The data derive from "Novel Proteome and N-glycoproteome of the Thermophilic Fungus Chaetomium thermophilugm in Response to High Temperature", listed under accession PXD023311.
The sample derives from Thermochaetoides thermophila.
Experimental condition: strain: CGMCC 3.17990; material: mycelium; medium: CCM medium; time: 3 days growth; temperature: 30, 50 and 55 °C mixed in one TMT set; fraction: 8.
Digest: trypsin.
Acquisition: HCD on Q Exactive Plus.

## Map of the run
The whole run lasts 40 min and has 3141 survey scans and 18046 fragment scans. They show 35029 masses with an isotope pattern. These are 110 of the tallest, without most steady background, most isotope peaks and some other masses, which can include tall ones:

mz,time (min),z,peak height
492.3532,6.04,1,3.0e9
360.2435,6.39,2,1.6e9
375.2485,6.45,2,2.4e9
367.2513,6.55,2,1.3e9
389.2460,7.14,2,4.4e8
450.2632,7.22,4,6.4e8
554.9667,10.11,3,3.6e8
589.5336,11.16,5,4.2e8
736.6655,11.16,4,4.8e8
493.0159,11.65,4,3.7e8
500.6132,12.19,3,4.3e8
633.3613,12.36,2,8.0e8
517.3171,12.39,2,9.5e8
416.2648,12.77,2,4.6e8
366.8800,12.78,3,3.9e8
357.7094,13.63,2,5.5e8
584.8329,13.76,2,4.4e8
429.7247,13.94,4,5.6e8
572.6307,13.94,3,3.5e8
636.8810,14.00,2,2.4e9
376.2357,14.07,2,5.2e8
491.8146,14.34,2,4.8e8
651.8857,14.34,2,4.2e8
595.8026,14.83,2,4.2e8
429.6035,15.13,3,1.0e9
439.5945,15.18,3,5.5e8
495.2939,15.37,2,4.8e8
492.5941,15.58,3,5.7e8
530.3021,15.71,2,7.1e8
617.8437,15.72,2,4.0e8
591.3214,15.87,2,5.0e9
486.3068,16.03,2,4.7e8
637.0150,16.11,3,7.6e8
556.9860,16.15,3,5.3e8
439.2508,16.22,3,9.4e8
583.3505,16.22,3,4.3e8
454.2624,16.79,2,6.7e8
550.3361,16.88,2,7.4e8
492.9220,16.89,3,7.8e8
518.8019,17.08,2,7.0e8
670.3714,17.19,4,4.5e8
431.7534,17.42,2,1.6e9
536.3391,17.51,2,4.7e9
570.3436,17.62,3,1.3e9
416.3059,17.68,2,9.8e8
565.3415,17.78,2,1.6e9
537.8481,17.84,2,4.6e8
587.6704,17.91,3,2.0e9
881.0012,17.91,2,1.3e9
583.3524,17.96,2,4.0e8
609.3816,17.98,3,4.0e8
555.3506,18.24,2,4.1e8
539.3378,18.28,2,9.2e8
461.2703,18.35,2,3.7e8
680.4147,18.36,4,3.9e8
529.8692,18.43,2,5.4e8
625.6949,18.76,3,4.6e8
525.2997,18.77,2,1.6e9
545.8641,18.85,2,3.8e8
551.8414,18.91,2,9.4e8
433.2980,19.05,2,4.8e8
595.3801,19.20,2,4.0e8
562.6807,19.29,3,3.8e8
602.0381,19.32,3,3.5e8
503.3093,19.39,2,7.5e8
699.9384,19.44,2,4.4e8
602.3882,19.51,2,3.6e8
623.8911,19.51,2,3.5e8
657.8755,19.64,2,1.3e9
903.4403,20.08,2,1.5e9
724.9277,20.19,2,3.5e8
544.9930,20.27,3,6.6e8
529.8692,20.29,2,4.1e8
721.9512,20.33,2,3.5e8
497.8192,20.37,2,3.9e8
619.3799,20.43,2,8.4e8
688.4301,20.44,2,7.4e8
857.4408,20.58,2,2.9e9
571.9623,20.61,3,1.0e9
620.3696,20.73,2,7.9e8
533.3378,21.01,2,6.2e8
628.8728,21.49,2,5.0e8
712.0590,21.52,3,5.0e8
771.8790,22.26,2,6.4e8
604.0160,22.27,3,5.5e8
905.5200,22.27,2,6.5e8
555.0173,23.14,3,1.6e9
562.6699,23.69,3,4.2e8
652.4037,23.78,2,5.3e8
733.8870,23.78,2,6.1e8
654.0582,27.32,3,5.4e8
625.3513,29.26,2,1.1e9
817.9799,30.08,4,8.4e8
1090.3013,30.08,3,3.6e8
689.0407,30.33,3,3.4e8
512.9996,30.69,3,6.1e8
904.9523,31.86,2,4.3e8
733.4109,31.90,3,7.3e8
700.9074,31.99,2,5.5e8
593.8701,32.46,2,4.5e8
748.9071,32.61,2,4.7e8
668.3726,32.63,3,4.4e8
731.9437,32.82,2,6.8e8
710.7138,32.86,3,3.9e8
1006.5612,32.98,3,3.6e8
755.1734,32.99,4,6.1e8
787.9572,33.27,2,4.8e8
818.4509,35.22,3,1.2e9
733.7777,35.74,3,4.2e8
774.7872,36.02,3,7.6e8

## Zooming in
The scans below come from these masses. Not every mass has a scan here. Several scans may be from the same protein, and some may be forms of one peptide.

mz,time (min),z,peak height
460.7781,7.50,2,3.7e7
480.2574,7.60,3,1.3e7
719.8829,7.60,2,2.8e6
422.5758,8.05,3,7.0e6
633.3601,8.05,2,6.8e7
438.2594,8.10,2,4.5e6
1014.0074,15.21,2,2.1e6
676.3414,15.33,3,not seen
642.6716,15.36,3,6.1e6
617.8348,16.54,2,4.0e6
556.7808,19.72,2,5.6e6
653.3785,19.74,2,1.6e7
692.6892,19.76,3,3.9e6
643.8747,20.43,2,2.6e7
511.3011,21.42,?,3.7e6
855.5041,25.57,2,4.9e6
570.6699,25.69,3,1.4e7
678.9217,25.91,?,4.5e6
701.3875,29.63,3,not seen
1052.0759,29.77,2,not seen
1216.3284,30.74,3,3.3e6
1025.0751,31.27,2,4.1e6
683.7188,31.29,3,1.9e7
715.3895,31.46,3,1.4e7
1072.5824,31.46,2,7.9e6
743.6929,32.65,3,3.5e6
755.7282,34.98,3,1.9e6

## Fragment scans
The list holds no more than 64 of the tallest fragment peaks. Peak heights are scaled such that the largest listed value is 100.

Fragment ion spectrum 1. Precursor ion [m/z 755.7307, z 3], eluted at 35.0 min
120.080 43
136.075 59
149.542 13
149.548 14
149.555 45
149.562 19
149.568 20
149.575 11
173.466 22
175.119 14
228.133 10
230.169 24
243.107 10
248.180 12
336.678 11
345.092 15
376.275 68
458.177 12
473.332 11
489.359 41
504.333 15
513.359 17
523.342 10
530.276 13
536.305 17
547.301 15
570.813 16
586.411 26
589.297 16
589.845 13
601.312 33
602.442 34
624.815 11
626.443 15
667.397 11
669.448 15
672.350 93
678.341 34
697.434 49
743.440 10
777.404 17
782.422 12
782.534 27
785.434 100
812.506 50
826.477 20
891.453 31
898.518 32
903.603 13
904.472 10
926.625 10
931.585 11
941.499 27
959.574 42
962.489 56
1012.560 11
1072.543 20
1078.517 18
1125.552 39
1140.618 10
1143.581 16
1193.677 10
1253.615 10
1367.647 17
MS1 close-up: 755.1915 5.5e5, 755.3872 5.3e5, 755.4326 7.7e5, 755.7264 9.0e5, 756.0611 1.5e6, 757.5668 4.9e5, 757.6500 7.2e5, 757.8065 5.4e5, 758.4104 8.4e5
Annotation:
785.434,b6+
672.350,b5+
136.075,Imm-Y
962.489,y9+
1125.552,y10+
678.341,y6+
601.312,b4+
898.518,b7+
891.453,y8+
230.169,intact tag
777.404,y7+
1367.647,y12+
547.301,y5+
175.119,y1+
530.276,b3+
1012.560,b8+
1140.618,b9+
1253.615,y11+
Leading candidate: (+229.16)-DANAALLNQYANVMAGMLR, very likely
Source protein: Uncharacterized protein (CTHT_0063270, G0SEC6, Chaetomium thermophilum)

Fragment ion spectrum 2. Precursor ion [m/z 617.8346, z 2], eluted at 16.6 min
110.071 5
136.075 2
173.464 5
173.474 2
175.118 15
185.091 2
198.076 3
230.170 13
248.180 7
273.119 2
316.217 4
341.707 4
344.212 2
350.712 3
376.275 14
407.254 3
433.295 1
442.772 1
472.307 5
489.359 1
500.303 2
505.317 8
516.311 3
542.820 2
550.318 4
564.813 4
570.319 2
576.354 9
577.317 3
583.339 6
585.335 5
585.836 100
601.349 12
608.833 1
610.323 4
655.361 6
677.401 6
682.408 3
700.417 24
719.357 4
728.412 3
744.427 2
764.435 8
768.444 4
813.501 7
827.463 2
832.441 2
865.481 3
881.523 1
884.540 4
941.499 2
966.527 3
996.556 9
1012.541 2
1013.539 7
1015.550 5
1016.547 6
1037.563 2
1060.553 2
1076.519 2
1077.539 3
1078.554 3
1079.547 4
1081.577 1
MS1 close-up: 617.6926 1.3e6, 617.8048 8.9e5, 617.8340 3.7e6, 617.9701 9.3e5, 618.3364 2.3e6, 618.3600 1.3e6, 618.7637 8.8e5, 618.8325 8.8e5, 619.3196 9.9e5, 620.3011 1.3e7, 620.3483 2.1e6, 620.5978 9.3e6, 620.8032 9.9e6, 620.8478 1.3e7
Annotation:
585.836,prec-CH4SO++
175.118,y1+
230.170,intact tag
996.556,b7-CH4SO+
655.361,b4-CH4SO+
768.444,b5-CH4SO+
316.217,a1+
719.357,b4+
516.311,y4+
832.441,b5+
344.212,b1+
827.463,y7-CH4SO+
1060.553,b7+
273.119,y2-NH3+
744.427,y6+
881.523,b6-CH4SO+
608.833,prec-H2O++
Leading candidate: (+229.16)-NM(+15.99)VEILDR, very likely
Source protein: Protein transport protein SEC31 (CTHT_0002660, G0RZE3, Chaetomium thermophilum)

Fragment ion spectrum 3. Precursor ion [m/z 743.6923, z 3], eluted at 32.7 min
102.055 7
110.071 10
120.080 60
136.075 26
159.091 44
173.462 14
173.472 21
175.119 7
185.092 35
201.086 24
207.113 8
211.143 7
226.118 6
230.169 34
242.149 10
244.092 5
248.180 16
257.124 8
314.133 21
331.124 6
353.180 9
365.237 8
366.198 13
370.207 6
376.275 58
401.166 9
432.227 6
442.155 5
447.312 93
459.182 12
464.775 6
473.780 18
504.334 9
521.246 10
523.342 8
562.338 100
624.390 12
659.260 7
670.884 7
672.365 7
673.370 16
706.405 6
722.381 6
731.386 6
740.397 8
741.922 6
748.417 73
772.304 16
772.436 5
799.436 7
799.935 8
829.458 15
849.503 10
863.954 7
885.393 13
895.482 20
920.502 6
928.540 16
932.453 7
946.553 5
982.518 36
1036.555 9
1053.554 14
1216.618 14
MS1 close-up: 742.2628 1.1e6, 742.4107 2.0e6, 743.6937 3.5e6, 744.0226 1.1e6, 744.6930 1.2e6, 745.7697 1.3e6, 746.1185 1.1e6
Annotation:
562.338,y3+
447.312,y2+
748.417,y4+
120.080,Imm-F
376.275,y1+
159.091,Imm-W
982.518,y6+
185.092,b2+
230.169,intact tag
136.075,Imm-Y
201.086,int AE
314.133,b3+
895.482,y5+
772.304,b7+
1216.618,y8+
1053.554,y7+
366.198,y4-NH3++
885.393,b8+
459.182,int SDQQ
242.149,int QL
401.166,b4+
257.124,int QQ
102.055,Imm-E
370.207,int QQL
331.124,int SDQ
731.386,y4-NH3+
244.092,int DQ
Leading candidate: (+42.01)-AAESDQQLQYASFWDAK(+229.16), near certain
Source protein: Methyltransferase type 11 domain-containing protein (CTHT_0019980, G0S377, Chaetomium thermophilum)

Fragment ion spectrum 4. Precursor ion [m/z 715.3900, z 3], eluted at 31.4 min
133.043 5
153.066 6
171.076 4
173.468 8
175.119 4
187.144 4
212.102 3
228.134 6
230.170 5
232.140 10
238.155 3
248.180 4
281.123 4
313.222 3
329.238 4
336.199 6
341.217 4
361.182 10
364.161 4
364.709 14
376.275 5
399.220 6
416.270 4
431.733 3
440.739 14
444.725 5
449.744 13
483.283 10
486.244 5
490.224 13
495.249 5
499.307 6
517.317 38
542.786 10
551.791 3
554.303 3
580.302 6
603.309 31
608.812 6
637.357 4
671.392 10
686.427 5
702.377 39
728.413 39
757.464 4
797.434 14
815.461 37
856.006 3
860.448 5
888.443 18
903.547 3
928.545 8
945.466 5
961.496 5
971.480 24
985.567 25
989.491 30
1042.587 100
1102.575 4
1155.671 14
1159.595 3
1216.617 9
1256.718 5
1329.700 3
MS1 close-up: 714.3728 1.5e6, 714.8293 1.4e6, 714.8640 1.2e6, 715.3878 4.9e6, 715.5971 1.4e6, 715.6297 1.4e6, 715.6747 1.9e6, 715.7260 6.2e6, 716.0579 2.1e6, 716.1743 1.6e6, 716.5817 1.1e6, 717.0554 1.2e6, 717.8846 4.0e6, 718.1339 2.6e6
Annotation:
1042.587,y10+
728.413,b6+
702.377,y6+
517.317,b3+
815.461,y7+
603.309,y5+
989.491,b8+
985.567,y9+
971.480,b8-H2O+
888.443,b7+
1155.671,y11+
490.224,y4+
232.140,y2+
671.392,b5+
361.182,y3+
1216.617,b11+
928.545,y8+
228.134,int IGG
499.307,b3-H2O+
961.496,a8+
860.448,a7+
1256.718,y12+
230.170,intact tag
133.043,Imm-C(cam)
329.238,b1+
175.119,y1+
416.270,b2+
341.217,int IGGL
1102.575,b9+
212.102,int PGG
1329.700,b12+
1159.595,b10+
Leading candidate: (+229.16)-VSTPGGC(+57.02)TIGGLLVLEEGR, near certain
Source protein: Pyrroline-5-carboxylate reductase (CTHT_0069780, G0SHE9, Chaetomium thermophilum)

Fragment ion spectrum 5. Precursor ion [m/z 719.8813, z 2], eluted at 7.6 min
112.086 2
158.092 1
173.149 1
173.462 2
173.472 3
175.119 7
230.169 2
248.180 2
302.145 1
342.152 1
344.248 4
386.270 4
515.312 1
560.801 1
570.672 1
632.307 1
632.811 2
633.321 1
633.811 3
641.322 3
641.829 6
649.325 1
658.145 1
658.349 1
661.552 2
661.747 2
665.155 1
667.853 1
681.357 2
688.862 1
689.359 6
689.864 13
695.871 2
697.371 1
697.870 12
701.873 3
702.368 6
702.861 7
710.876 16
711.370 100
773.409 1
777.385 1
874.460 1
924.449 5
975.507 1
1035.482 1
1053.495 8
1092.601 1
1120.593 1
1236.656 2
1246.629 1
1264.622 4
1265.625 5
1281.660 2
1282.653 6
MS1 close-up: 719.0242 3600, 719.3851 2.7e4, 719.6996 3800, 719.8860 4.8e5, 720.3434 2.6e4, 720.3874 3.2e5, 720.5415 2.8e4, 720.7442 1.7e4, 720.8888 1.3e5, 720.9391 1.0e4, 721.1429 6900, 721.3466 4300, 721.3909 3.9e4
Annotation:
711.370,prec-NH3++
710.876,prec-H2O++
1053.495,y9+
175.119,y1+
924.449,y8+
386.270,b1+
230.169,intact tag
112.086,Imm-R-NH3
302.145,y3-NH3+
1092.601,a7+
515.312,b2+
1035.482,y9-H2O+
560.801,b7++
1120.593,b7+
773.409,b4-NH3+
1246.629,b9-H2O+
777.385,y7+
874.460,b5-NH3+
649.325,y6+
975.507,b6-NH3+
158.092,y1-NH3+
Leading candidate: (+229.16)-REFQTTQGSR, near certain
Source protein: Gamma-butyrobetaine hydroxylase-like protein (CTHT_0019990, G0S378, Chaetomium thermophilum)

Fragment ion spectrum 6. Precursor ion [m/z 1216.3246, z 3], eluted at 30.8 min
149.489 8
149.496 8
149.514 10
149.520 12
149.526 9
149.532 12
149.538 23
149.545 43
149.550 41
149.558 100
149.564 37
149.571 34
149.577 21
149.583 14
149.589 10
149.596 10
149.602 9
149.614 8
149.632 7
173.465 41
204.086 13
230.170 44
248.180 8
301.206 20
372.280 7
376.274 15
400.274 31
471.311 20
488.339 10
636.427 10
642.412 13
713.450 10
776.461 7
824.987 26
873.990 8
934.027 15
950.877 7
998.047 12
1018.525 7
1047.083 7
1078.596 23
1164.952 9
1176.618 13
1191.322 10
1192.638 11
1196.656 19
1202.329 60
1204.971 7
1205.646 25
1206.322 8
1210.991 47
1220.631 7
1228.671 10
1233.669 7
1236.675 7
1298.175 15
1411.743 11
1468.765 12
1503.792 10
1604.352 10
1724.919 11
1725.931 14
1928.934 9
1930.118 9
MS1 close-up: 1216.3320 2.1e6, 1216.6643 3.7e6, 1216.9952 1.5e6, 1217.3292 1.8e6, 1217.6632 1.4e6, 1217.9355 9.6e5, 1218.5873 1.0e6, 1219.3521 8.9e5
Annotation: -
Leading candidate: unidentified

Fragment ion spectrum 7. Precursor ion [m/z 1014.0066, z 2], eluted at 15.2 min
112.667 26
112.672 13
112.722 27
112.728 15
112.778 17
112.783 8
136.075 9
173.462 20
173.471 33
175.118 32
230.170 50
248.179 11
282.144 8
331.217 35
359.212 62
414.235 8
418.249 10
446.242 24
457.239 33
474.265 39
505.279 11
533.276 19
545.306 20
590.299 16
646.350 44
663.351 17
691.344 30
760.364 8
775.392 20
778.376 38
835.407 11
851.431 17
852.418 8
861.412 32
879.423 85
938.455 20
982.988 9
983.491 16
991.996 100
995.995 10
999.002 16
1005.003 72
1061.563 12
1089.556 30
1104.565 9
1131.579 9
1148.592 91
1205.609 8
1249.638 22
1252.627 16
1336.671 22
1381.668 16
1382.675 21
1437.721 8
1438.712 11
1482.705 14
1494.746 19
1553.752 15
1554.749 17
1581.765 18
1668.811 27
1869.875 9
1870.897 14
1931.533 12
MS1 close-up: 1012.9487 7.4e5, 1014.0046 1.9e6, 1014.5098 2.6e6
Annotation:
1148.592,y10+
879.423,b7+
1005.003,prec-H2O++
359.212,b1+
230.170,intact tag
646.350,y6+
474.265,y4+
778.376,b6+
331.217,a1+
457.239,y4-NH3+
175.118,y1+
861.412,b7-H2O+
1089.556,b9+
691.344,b5+
1668.811,y16+
446.242,b2+
1336.671,y12+
1249.638,y11+
1382.675,b11+ M+1
938.455,y8+
545.306,y5+
775.392,y7+
533.276,b3+
1494.746,y14+
1581.765,y15+
663.351,a5+
1554.749,b13+ M+1
851.431,a7+
590.299,b4+
1252.627,b10+
1381.668,b11+
1553.752,b13+
1482.705,b12+
1061.563,a9+
505.279,a3+
418.249,a2+
136.075,Imm-Y
1131.579,y10-NH3+
760.364,b6-H2O+
1437.721,y13+
Leading candidate: (+229.16)-ESSGTSTPLYETAPTTR, near certain
Source protein: Pyrroline-5-carboxylate reductase (CTHT_0069780, G0SHE9, Chaetomium thermophilum)

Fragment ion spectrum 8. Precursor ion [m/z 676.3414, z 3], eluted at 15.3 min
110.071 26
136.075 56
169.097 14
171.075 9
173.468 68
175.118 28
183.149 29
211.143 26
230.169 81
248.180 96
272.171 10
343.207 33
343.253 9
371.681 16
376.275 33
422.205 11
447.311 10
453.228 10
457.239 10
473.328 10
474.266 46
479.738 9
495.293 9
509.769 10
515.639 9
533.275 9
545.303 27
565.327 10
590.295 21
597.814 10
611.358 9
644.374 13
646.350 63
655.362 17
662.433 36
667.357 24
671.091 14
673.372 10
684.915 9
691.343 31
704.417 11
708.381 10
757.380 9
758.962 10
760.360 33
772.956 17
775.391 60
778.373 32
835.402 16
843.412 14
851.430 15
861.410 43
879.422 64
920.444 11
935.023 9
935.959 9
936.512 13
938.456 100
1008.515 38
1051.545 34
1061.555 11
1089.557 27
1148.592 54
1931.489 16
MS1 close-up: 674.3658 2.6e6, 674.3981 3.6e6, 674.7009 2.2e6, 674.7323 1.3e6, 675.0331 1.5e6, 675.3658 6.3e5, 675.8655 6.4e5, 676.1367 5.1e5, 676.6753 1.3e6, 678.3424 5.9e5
The same neutral mass as scan 7, in a different charge state and at about the same time. Recurring here: that scan's b9+, y1+, y4+, y5+, y6+, y7+, y8+ and y10+.
Annotation:
938.456,y8+
230.169,intact tag
879.422,b7+
646.350,y6+
775.391,y7+
136.075,Imm-Y
1148.592,y10+
474.266,y4+
861.410,b7-H2O+
1051.545,y9+
760.360,b6-H2O+
778.373,b6+
691.343,b5+
183.149,int PL-CO
175.118,y1+
545.303,y5+
1089.557,b9+
211.143,int PL
590.295,b4+
851.430,a7+
169.097,int AP
920.444,y8-H2O+
457.239,y4-NH3+
757.380,y7-H2O+
533.275,b3+
Leading candidate: (+229.16)-ESSGTSTPLYETAPTTR, near certain
Source protein: Pyrroline-5-carboxylate reductase (CTHT_0069780, G0SHE9, Chaetomium thermophilum)

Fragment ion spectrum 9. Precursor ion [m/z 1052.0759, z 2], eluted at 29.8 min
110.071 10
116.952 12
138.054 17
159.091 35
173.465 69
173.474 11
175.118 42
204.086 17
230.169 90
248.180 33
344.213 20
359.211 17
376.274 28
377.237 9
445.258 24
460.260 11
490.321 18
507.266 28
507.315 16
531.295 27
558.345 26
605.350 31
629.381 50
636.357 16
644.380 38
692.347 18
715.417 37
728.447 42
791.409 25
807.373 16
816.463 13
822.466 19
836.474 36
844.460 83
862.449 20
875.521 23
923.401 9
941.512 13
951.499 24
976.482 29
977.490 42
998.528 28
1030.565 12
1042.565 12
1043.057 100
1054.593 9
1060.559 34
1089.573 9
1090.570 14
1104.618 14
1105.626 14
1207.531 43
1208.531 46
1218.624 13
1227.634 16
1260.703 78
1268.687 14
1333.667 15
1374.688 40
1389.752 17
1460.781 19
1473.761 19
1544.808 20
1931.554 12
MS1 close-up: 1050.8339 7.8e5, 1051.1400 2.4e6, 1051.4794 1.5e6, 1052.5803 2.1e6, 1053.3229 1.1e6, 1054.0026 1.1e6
Annotation:
1043.057,prec-NH3++
230.169,intact tag
629.381,b4+
175.118,y1+
728.447,b5+
1374.688,y12+
998.528,y9+
558.345,b3+
445.258,b2+
875.521,b6+
344.213,b1+
1544.808,y14+
1473.761,y13+
1227.634,y11+
1105.626,b8+ M+1
1104.618,b8+
1042.565,prec-H2O++
Leading candidate: (+229.16)-NTLAVFTQPNLGEVVDR isolated at M+1, near certain
Source protein: Clavaminate synthase-like protein (CTHT_0054980, G0SBW0, Chaetomium thermophilum)

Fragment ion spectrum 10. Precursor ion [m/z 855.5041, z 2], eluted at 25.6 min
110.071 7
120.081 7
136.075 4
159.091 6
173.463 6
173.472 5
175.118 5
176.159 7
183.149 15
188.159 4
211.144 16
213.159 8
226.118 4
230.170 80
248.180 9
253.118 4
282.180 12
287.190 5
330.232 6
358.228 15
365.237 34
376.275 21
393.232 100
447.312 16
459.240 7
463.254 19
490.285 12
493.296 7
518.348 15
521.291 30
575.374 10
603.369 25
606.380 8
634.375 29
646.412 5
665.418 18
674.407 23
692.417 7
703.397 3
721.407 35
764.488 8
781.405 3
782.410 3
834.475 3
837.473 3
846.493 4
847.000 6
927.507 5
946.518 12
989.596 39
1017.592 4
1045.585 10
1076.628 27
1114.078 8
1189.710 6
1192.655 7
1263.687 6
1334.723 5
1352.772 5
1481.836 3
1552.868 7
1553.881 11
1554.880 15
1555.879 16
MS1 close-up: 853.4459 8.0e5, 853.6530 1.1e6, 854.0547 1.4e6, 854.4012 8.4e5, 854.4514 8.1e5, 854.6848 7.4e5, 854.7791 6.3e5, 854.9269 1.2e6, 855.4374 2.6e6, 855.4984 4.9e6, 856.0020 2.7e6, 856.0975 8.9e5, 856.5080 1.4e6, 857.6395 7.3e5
Annotation:
230.170,intact tag
989.596,y7+
721.407,b5+
521.291,b3+
634.375,b4+
1076.628,y8+
376.275,y1+
665.418,y4+
447.312,y2+
518.348,y3+
358.228,b2+
946.518,b7+
1045.585,b8+
606.380,a4+
764.488,y5+
1192.655,b9+
120.081,Imm-F
493.296,a3+
1189.710,y9+
1263.687,b10+
847.000,prec-H2O++ M+1
330.232,a2+
1334.723,b11+
1352.772,y10+
287.190,b1+
1017.592,a8+
846.493,prec-H2O++
136.075,Imm-Y
703.397,b5-H2O+
Leading candidate: (+229.16)-GAYISPQVFAAK(+229.16), near certain
Source protein: Gamma-butyrobetaine hydroxylase-like protein (CTHT_0019990, G0S378, Chaetomium thermophilum)

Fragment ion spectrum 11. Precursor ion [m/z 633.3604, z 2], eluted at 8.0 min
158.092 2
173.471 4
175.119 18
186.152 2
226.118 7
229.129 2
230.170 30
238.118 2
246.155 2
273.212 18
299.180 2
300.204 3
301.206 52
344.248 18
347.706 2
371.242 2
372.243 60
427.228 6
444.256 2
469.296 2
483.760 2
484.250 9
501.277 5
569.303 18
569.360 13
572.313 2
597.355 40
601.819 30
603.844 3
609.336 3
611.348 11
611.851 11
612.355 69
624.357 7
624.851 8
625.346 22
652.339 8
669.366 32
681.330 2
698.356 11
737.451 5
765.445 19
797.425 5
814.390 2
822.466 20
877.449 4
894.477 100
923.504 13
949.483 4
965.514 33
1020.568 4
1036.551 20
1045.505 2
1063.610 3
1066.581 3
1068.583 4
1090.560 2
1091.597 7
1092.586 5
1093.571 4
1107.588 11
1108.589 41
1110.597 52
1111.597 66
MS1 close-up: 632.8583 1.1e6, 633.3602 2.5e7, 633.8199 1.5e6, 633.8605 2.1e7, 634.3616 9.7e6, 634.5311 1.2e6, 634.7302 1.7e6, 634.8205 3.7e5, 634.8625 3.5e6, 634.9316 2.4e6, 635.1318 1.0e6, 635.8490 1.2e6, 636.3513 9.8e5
Annotation:
894.477,y9+
372.243,b2+
301.206,b1+
597.355,b4+
965.514,y10+
669.366,y7+
230.170,intact tag
822.466,b7+
765.445,b6+
175.119,y1+
273.212,a1+
344.248,a2+
569.360,a4+
484.250,y5-NH3+
624.851,prec-NH3++
652.339,y7-NH3+
226.118,int PQ
1091.597,b10+
624.357,prec-H2O++
427.228,y4-NH3+
737.451,a6+
501.277,y5+
797.425,y8+
1020.568,b9+
877.449,y9-NH3+
1063.610,a10+
158.092,y1-NH3+
444.256,y4+
246.155,y2+
229.129,y2-NH3+
572.313,y6+
469.296,b3+
Leading candidate: (+229.16)-AAPQPAGPTAR, near certain
Source protein: Protein transport protein SEC31 (CTHT_0002660, G0RZE3, Chaetomium thermophilum)

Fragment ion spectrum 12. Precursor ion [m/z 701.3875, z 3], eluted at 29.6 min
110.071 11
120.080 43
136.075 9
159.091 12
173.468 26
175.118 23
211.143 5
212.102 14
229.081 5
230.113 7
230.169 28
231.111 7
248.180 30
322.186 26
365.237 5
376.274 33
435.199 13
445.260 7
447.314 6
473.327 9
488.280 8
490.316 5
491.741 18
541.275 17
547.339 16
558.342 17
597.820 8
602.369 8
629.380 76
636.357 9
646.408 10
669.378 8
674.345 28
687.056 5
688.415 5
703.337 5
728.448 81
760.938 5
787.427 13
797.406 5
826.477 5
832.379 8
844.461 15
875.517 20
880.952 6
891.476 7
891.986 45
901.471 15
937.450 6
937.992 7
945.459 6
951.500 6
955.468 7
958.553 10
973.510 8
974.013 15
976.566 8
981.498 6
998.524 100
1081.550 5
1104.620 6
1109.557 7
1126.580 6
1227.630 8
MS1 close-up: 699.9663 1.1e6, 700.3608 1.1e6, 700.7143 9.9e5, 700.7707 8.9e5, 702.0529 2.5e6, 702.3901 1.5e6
Annotation:
998.524,y9+
728.448,b5+
629.380,b4+
120.080,Imm-F
674.345,y6+
230.169,intact tag
175.118,y1+
875.517,b6+
558.342,b3+
901.471,y8+
212.102,int PN
787.427,y7+
958.553,b7-H2O+
976.566,b7+
1227.630,y11+
488.280,y4+
230.113,int TQ
445.260,b2+
1109.557,y10-NH3+
1104.620,b8+
1126.580,y10+
981.498,y9-NH3+
Leading candidate: (+229.16)-NTLAVFTQPNLGEVVDR, near certain
Source protein: Clavaminate synthase-like protein (CTHT_0054980, G0SBW0, Chaetomium thermophilum)

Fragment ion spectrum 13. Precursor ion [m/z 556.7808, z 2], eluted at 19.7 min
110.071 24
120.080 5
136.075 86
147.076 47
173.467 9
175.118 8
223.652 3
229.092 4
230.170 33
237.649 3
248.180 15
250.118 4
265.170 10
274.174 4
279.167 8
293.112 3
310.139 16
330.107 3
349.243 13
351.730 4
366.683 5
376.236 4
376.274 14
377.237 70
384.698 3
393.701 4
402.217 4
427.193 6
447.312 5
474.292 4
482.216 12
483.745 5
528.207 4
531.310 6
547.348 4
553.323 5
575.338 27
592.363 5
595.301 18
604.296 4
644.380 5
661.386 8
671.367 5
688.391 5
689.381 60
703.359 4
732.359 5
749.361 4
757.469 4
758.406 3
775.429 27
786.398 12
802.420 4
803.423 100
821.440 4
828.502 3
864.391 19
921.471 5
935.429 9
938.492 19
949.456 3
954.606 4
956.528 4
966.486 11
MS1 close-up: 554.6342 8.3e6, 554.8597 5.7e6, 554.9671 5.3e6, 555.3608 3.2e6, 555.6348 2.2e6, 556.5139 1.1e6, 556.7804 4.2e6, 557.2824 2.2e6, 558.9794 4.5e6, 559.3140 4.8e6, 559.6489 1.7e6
Annotation:
803.423,b5+
136.075,Imm-Y
377.237,b1+
689.381,b4+
147.076,y1+
230.170,intact tag
575.338,b3+
775.429,a5+
938.492,a6+
310.139,y2+
349.243,a1+
786.398,b5-NH3+
966.486,b6+
661.386,a4+
427.193,int PTNN
120.080,Imm-F
671.367,b4-H2O+
229.092,int NN
547.348,a3+
474.292,b2+
949.456,b6-NH3+
293.112,y2-NH3+
Leading candidate: (+229.16)-FPTNNYQ, near certain
Source protein: Pyrroline-5-carboxylate reductase (CTHT_0069780, G0SHE9, Chaetomium thermophilum)

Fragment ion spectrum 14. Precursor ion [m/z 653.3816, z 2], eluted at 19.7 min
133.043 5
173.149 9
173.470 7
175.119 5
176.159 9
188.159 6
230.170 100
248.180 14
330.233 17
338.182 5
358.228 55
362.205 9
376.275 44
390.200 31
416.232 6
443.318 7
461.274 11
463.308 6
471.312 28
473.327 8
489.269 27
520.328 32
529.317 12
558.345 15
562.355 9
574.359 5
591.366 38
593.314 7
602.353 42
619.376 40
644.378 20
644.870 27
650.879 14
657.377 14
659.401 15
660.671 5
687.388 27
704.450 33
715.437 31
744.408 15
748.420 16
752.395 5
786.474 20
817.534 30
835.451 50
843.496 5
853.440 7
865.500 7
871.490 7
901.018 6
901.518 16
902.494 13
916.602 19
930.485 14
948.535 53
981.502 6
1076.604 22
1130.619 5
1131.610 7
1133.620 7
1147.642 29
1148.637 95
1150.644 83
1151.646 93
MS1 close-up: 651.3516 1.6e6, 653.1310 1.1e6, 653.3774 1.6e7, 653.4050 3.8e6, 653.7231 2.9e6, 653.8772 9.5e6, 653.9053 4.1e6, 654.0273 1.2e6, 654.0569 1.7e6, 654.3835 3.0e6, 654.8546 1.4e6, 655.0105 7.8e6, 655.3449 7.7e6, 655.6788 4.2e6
Annotation:
230.170,intact tag
358.228,b1+
948.535,y6+
835.451,y5+
376.275,y1+
602.353,y3-NH3+
619.376,y3+
471.312,b2+
687.388,b4+
644.870,prec-NH3++
644.378,prec-H2O++
330.233,a1+
748.420,y4+
558.345,b3+
744.408,b5+
930.485,b6+
902.494,a6+
562.355,y2+
443.318,a2+
Leading candidate: (+229.16)-QLSEGWK(+229.16), near certain
Source protein: Protein transport protein SEC31 (CTHT_0002660, G0RZE3, Chaetomium thermophilum)
Looks chimeric with: (+229.16)-C(+57.02)VLLAGSK(+229.16) [z=2] - y2+ 463.308, b2+ 489.269, y3+ 520.328, y4+ 591.366, y5+ 704.450, b4+ 715.437, b5+ 786.474, y6+ 817.534, b6+ 843.496, y7+ 916.602

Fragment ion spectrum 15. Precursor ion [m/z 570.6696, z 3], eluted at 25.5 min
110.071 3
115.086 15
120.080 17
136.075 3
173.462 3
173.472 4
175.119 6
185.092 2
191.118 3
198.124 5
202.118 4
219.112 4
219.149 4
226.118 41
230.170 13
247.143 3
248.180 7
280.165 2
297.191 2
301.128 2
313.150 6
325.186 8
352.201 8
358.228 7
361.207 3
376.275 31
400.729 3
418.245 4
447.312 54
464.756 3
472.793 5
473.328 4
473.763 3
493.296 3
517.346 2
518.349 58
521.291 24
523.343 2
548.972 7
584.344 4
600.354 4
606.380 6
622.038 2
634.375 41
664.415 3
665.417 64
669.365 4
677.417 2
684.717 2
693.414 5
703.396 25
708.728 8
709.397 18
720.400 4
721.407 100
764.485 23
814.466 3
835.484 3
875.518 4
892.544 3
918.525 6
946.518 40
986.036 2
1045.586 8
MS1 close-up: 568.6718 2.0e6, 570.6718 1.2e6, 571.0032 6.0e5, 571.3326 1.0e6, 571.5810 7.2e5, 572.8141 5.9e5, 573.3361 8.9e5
The same neutral mass as scan 10, at another charge and at about the same time. Shared peaks include scan 10's b5+, b7+, b8+, y1+, y2+, y3+, y4+ and y5+.
Annotation:
721.407,b5+
665.417,y4+
518.349,y3+
447.312,y2+
634.375,b4+
226.118,int PQ
946.518,b7+
376.275,y1+
703.396,b5-H2O+
521.291,b3+
764.485,y5+
120.080,Imm-F
230.170,intact tag
325.186,int PQV
1045.586,b8+
358.228,b2+
313.150,int SPQ
918.525,a7+
606.380,a4+
693.414,a5+
198.124,int PQ-CO
875.518,y6-NH3+
219.149,int VF-CO
219.112,int FA
191.118,int FA-CO
136.075,Imm-Y
247.143,int VF
892.544,y6+
493.296,a3+
185.092,int SP
Leading candidate: (+229.16)-GAYISPQVFAAK(+229.16), near certain
Source protein: Gamma-butyrobetaine hydroxylase-like protein (CTHT_0019990, G0S378, Chaetomium thermophilum)

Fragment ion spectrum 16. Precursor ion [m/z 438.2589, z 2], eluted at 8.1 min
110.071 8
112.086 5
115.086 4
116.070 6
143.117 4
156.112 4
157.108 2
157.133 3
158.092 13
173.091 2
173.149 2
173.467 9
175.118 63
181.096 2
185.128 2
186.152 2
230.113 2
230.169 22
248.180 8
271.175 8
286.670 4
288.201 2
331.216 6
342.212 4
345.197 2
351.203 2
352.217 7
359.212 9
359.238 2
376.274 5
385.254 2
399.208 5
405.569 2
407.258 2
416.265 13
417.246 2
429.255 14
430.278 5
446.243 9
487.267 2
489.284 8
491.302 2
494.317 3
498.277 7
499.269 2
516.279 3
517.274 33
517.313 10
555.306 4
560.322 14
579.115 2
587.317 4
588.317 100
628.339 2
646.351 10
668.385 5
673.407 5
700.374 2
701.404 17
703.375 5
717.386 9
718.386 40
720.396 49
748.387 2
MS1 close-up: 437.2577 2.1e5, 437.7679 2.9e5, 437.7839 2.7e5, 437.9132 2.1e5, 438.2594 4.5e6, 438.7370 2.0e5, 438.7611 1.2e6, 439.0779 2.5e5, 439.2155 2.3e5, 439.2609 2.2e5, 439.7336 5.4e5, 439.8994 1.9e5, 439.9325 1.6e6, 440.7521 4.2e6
Annotation: -
Leading candidate: unknown

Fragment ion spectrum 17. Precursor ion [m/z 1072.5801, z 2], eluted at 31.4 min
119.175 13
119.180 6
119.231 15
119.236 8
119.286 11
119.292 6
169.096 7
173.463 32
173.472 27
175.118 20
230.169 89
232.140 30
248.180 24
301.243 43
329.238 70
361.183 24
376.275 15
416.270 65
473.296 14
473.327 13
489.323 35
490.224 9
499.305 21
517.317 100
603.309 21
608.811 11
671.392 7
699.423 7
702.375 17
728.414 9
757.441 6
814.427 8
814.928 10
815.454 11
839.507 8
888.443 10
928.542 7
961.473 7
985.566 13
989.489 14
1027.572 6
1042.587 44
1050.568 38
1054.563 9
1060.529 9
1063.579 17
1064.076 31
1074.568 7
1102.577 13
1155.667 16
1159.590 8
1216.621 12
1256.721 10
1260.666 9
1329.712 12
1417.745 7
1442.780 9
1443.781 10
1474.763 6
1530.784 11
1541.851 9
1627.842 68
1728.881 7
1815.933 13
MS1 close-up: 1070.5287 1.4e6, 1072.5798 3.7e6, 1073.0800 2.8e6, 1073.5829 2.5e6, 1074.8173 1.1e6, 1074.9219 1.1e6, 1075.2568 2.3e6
The same neutral mass as scan 4, in a different charge state and at about the same time. The peaks in common include that scan's y5+, y6+, y7+, y8+, y9+, y10+, y11+ and y12+.
Annotation:
517.317,b3+
230.169,intact tag
329.238,b1+
1627.842,y16+
416.270,b2+
1042.587,y10+
301.243,a1+
489.323,a3+
1064.076,prec-NH3++
232.140,y2+
361.183,y3+
499.305,b3-H2O+
603.309,y5+
175.118,y1+
702.375,y6+
1063.579,prec-H2O++
1155.667,y11+
989.489,b8+
1102.577,b9+
1815.933,y18+
985.566,y9+
1329.712,b12+
1216.621,b11+
1530.784,y15+
815.454,y7+
814.928,y16++ M+1
1443.781,b13+ M+1
1256.721,y12+
888.443,b7+
1442.780,b13+
728.414,b6+
490.224,y4+
1541.851,b14+
814.427,y16++
1159.590,b10+
928.542,y8+
671.392,b5+
1728.881,y17+
Leading candidate: (+229.16)-VSTPGGC(+57.02)TIGGLLVLEEGR, near certain
Source protein: Pyrroline-5-carboxylate reductase (CTHT_0069780, G0SHE9, Chaetomium thermophilum)

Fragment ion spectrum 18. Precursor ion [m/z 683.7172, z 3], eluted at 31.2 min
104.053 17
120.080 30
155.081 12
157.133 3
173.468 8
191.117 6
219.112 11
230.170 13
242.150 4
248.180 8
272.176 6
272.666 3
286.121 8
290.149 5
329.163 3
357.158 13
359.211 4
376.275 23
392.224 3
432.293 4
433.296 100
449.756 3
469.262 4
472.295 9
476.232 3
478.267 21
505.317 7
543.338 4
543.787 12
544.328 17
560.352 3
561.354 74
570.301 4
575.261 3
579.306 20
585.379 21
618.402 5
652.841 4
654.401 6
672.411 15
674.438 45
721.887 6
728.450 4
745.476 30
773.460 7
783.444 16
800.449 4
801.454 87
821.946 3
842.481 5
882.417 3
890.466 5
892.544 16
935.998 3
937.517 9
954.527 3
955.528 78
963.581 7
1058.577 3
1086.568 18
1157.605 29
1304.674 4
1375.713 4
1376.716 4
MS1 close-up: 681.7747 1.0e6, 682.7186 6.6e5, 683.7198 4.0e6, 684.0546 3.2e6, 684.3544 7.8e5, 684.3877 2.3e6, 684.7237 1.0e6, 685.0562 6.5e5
Annotation:
433.296,y2+
801.454,b5+
955.528,b7+
561.354,y3+
674.438,y4+
745.476,y5+
120.080,Imm-F
1157.605,b9+
376.275,y1+
585.379,b3+
1086.568,b8+
544.328,y3-NH3+
104.053,Imm-M
783.444,b5-H2O+
892.544,y6+
672.411,b4+
230.170,intact tag
357.158,int PGMA
155.081,int PG
219.112,int AF
472.295,b2+
937.517,b7-H2O+
286.121,int PGM
773.460,a5+
963.581,y7+
654.401,b4-H2O+
191.117,int AF-CO
290.149,int AFA
359.211,b1+
1304.674,b10+
1376.716,b11+ M+1
728.450,y5-NH3+
1375.713,b11+
242.150,int LQ
1058.577,a8+
272.666,y3-NH3++
575.261,int PGMAFA
Leading candidate: (+229.16)-EILSEPGMAFALQGK(+229.16), near certain
Source protein: Pyrroline-5-carboxylate reductase (CTHT_0069780, G0SHE9, Chaetomium thermophilum)

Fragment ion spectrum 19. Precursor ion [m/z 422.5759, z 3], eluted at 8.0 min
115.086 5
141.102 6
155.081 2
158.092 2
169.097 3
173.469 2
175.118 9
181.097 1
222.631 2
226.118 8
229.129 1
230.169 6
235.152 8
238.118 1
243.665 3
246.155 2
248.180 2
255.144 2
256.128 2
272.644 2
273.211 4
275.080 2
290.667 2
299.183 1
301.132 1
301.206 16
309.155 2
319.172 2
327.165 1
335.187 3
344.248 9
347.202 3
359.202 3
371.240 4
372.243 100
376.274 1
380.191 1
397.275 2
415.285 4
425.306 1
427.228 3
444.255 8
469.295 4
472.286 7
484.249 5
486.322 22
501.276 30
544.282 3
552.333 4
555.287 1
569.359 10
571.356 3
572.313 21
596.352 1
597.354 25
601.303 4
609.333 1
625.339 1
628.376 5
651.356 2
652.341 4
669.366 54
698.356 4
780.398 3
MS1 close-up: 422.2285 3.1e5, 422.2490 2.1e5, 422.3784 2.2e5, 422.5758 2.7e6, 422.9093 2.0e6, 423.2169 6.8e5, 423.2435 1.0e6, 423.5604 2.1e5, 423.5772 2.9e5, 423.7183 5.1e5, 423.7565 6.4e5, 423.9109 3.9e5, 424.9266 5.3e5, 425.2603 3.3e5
The same neutral mass as scan 11, at another charge and at about the same time. Shared peaks include scan 11's b3+, b4+, y1+, y2+, y4+, y5+, y6+ and y7+.
Annotation:
372.243,b2+
669.366,y7+
501.276,y5+
597.354,b4+
572.313,y6+
301.206,b1+
569.359,a4+
175.118,y1+
344.248,a2+
444.255,y4+
226.118,int PQ
230.169,intact tag
141.102,int AP-CO
484.249,y5-NH3+
469.295,b3+
652.341,y7-NH3+
273.211,a1+
335.187,y7++
347.202,y3+
169.097,int AP
780.398,y8-NH3+
427.228,y4-NH3+
651.356,y7-H2O+
155.081,int GP
222.631,y4++
256.128,int GPT
158.092,y1-NH3+
246.155,y2+
327.165,int AGPT
229.129,y2-NH3+
555.287,y6-NH3+
238.118,int GPT-H2O
Leading candidate: (+229.16)-AAPQPAGPTAR, near certain
Source protein: Protein transport protein SEC31 (CTHT_0002660, G0RZE3, Chaetomium thermophilum)

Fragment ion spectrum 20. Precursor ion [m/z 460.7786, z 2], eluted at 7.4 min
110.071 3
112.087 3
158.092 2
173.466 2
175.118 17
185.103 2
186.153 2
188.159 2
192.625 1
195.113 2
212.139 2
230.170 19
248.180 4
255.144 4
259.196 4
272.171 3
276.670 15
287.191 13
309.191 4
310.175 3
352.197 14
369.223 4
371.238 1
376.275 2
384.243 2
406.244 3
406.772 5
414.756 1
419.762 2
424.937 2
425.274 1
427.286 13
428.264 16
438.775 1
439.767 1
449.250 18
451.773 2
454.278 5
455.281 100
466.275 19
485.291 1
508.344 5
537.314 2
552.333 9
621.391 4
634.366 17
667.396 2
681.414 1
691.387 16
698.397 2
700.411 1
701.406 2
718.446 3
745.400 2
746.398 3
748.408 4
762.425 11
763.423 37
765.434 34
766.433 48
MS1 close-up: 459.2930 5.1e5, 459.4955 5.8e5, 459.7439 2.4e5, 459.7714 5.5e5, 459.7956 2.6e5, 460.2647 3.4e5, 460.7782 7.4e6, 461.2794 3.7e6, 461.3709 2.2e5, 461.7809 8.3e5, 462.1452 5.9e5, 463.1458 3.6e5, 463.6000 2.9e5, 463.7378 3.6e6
Annotation:
455.281,b3+
230.170,intact tag
466.275,y4+
449.250,y4-NH3+
634.366,y6+
175.118,y1+
352.197,y3-NH3+
287.191,b1+
427.286,a3+
552.333,b4+
369.223,y3+
255.144,y2-NH3+
259.196,a1+
112.087,Imm-R-NH3
272.171,y2+
384.243,b2+
451.773,prec-H2O++
537.314,y5+
195.113,int PP
158.092,y1-NH3+
Leading candidate: (+229.16)-GPAPPPR, near certain
Source protein: Protein transport protein SEC31 (CTHT_0002660, G0RZE3, Chaetomium thermophilum)

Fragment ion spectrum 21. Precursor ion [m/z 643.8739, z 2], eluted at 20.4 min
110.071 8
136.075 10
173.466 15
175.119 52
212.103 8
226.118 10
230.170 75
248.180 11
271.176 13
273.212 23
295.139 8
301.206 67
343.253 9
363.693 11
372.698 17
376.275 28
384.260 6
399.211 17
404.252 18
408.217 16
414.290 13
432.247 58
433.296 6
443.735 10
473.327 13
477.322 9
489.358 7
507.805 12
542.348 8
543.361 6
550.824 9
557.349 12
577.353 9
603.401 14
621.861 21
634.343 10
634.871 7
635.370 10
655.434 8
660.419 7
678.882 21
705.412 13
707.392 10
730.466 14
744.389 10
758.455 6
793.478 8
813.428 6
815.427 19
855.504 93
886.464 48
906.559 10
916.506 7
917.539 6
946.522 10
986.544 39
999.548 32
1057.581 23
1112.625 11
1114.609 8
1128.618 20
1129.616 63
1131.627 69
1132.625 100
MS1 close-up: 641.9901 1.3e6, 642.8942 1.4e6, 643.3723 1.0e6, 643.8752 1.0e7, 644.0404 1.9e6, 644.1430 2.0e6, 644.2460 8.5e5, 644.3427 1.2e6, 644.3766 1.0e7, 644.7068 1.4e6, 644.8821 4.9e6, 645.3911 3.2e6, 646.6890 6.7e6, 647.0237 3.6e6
Annotation:
855.504,y8+
230.170,intact tag
301.206,b1+
432.247,b2+
175.119,y1+
886.464,b7+
986.544,y9+
999.548,b8+
273.212,a1+
815.427,b6+
404.252,a2+
271.176,y2-NH3+
1112.625,b9+
744.389,b5+
634.871,prec-H2O++
758.455,y7+
384.260,y3-NH3+
543.361,y5+
Leading candidate: (+229.16)-AMPNTAALIR, near certain
Source protein: Pyrroline-5-carboxylate reductase (CTHT_0069780, G0SHE9, Chaetomium thermophilum)

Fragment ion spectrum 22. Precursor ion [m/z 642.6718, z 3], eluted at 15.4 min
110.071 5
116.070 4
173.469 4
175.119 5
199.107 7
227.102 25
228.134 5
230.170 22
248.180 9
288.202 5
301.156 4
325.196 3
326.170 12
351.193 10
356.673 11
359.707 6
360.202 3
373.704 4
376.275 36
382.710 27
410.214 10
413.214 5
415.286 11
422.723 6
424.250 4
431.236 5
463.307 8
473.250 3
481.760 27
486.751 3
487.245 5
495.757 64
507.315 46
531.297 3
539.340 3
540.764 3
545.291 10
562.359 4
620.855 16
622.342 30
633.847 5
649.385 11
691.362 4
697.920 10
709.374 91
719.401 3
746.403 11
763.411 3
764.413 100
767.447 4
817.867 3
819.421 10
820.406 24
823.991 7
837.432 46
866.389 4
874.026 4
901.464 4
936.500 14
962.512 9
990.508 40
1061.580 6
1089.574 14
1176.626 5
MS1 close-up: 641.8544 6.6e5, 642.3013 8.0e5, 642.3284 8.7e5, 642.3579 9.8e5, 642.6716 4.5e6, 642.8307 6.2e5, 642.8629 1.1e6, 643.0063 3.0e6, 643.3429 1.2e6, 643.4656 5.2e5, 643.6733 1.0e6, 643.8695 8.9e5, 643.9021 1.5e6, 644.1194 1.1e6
Annotation: -
Leading candidate: unassigned

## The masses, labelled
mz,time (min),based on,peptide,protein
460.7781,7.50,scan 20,(+229.16)-GPAPPPR,Protein transport protein SEC31 (G0RZE3)
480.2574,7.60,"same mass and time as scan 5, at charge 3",(+229.16)-REFQTTQGSR,Gamma-butyrobetaine hydroxylase-like protein (G0S378)
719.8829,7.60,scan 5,(+229.16)-REFQTTQGSR,Gamma-butyrobetaine hydroxylase-like protein (G0S378)
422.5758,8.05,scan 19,(+229.16)-AAPQPAGPTAR,Protein transport protein SEC31 (G0RZE3)
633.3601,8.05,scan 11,(+229.16)-AAPQPAGPTAR,Protein transport protein SEC31 (G0RZE3)
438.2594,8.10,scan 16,unlabelled,-
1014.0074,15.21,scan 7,(+229.16)-ESSGTSTPLYETAPTTR,Pyrroline-5-carboxylate reductase (G0SHE9)
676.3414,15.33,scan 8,(+229.16)-ESSGTSTPLYETAPTTR,Pyrroline-5-carboxylate reductase (G0SHE9)
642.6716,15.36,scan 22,unlabelled,-
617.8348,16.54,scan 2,(+229.16)-NM(+15.99)VEILDR,Protein transport protein SEC31 (G0RZE3)
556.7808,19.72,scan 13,(+229.16)-FPTNNYQ,Pyrroline-5-carboxylate reductase (G0SHE9)
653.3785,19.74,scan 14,(+229.16)-QLSEGWK(+229.16),Protein transport protein SEC31 (G0RZE3)
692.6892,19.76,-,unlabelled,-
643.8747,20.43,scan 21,(+229.16)-AMPNTAALIR,Pyrroline-5-carboxylate reductase (G0SHE9)
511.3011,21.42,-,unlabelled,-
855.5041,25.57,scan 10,(+229.16)-GAYISPQVFAAK(+229.16),Gamma-butyrobetaine hydroxylase-like protein (G0S378)
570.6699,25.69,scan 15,(+229.16)-GAYISPQVFAAK(+229.16),Gamma-butyrobetaine hydroxylase-like protein (G0S378)
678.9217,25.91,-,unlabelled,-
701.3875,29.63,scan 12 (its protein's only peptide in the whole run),(+229.16)-NTLAVFTQPNLGEVVDR,Clavaminate synthase-like protein (G0SBW0) (rests on one peptide)
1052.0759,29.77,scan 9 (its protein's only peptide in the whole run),(+229.16)-NTLAVFTQPNLGEVVDR isolated at M+1,Clavaminate synthase-like protein (G0SBW0) (rests on one peptide)
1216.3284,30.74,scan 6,unlabelled,-
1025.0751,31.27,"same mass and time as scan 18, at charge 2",(+229.16)-EILSEPGMAFALQGK(+229.16),Pyrroline-5-carboxylate reductase (G0SHE9)
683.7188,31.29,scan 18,(+229.16)-EILSEPGMAFALQGK(+229.16),Pyrroline-5-carboxylate reductase (G0SHE9)
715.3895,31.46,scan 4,(+229.16)-VSTPGGC(+57.02)TIGGLLVLEEGR,Pyrroline-5-carboxylate reductase (G0SHE9)
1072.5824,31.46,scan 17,(+229.16)-VSTPGGC(+57.02)TIGGLLVLEEGR,Pyrroline-5-carboxylate reductase (G0SHE9)
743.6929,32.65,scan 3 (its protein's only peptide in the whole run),(+42.01)-AAESDQQLQYASFWDAK(+229.16),Methyltransferase type 11 domain-containing protein (G0S377) (rests on one peptide)
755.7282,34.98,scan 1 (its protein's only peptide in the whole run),(+229.16)-DANAALLNQYANVMAGMLR,Uncharacterized protein (G0SEC6) (rests on one peptide)

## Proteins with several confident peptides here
- Scans 2, 11, 14, 19 and 20: 4 peptides of Protein transport protein SEC31 (CTHT_0002660, G0RZE3, Chaetomium thermophilum). These scans cover residues 732-738, 790-800, 960-966 and 1136-1143 of its 1235 residues.
- Scans 4, 7, 8, 13, 17, 18 and 21: 5 peptides of Pyrroline-5-carboxylate reductase (CTHT_0069780, G0SHE9, Chaetomium thermophilum). These scans cover residues 44-60, 117-131, 167-176, 278-296 and 327-333 of its 333 residues.
- Scans 5, 10 and 15: 2 peptides of Gamma-butyrobetaine hydroxylase-like protein (CTHT_0019990, G0S378, Chaetomium thermophilum). These scans cover residues 505-514 and 518-529 of its 617 residues.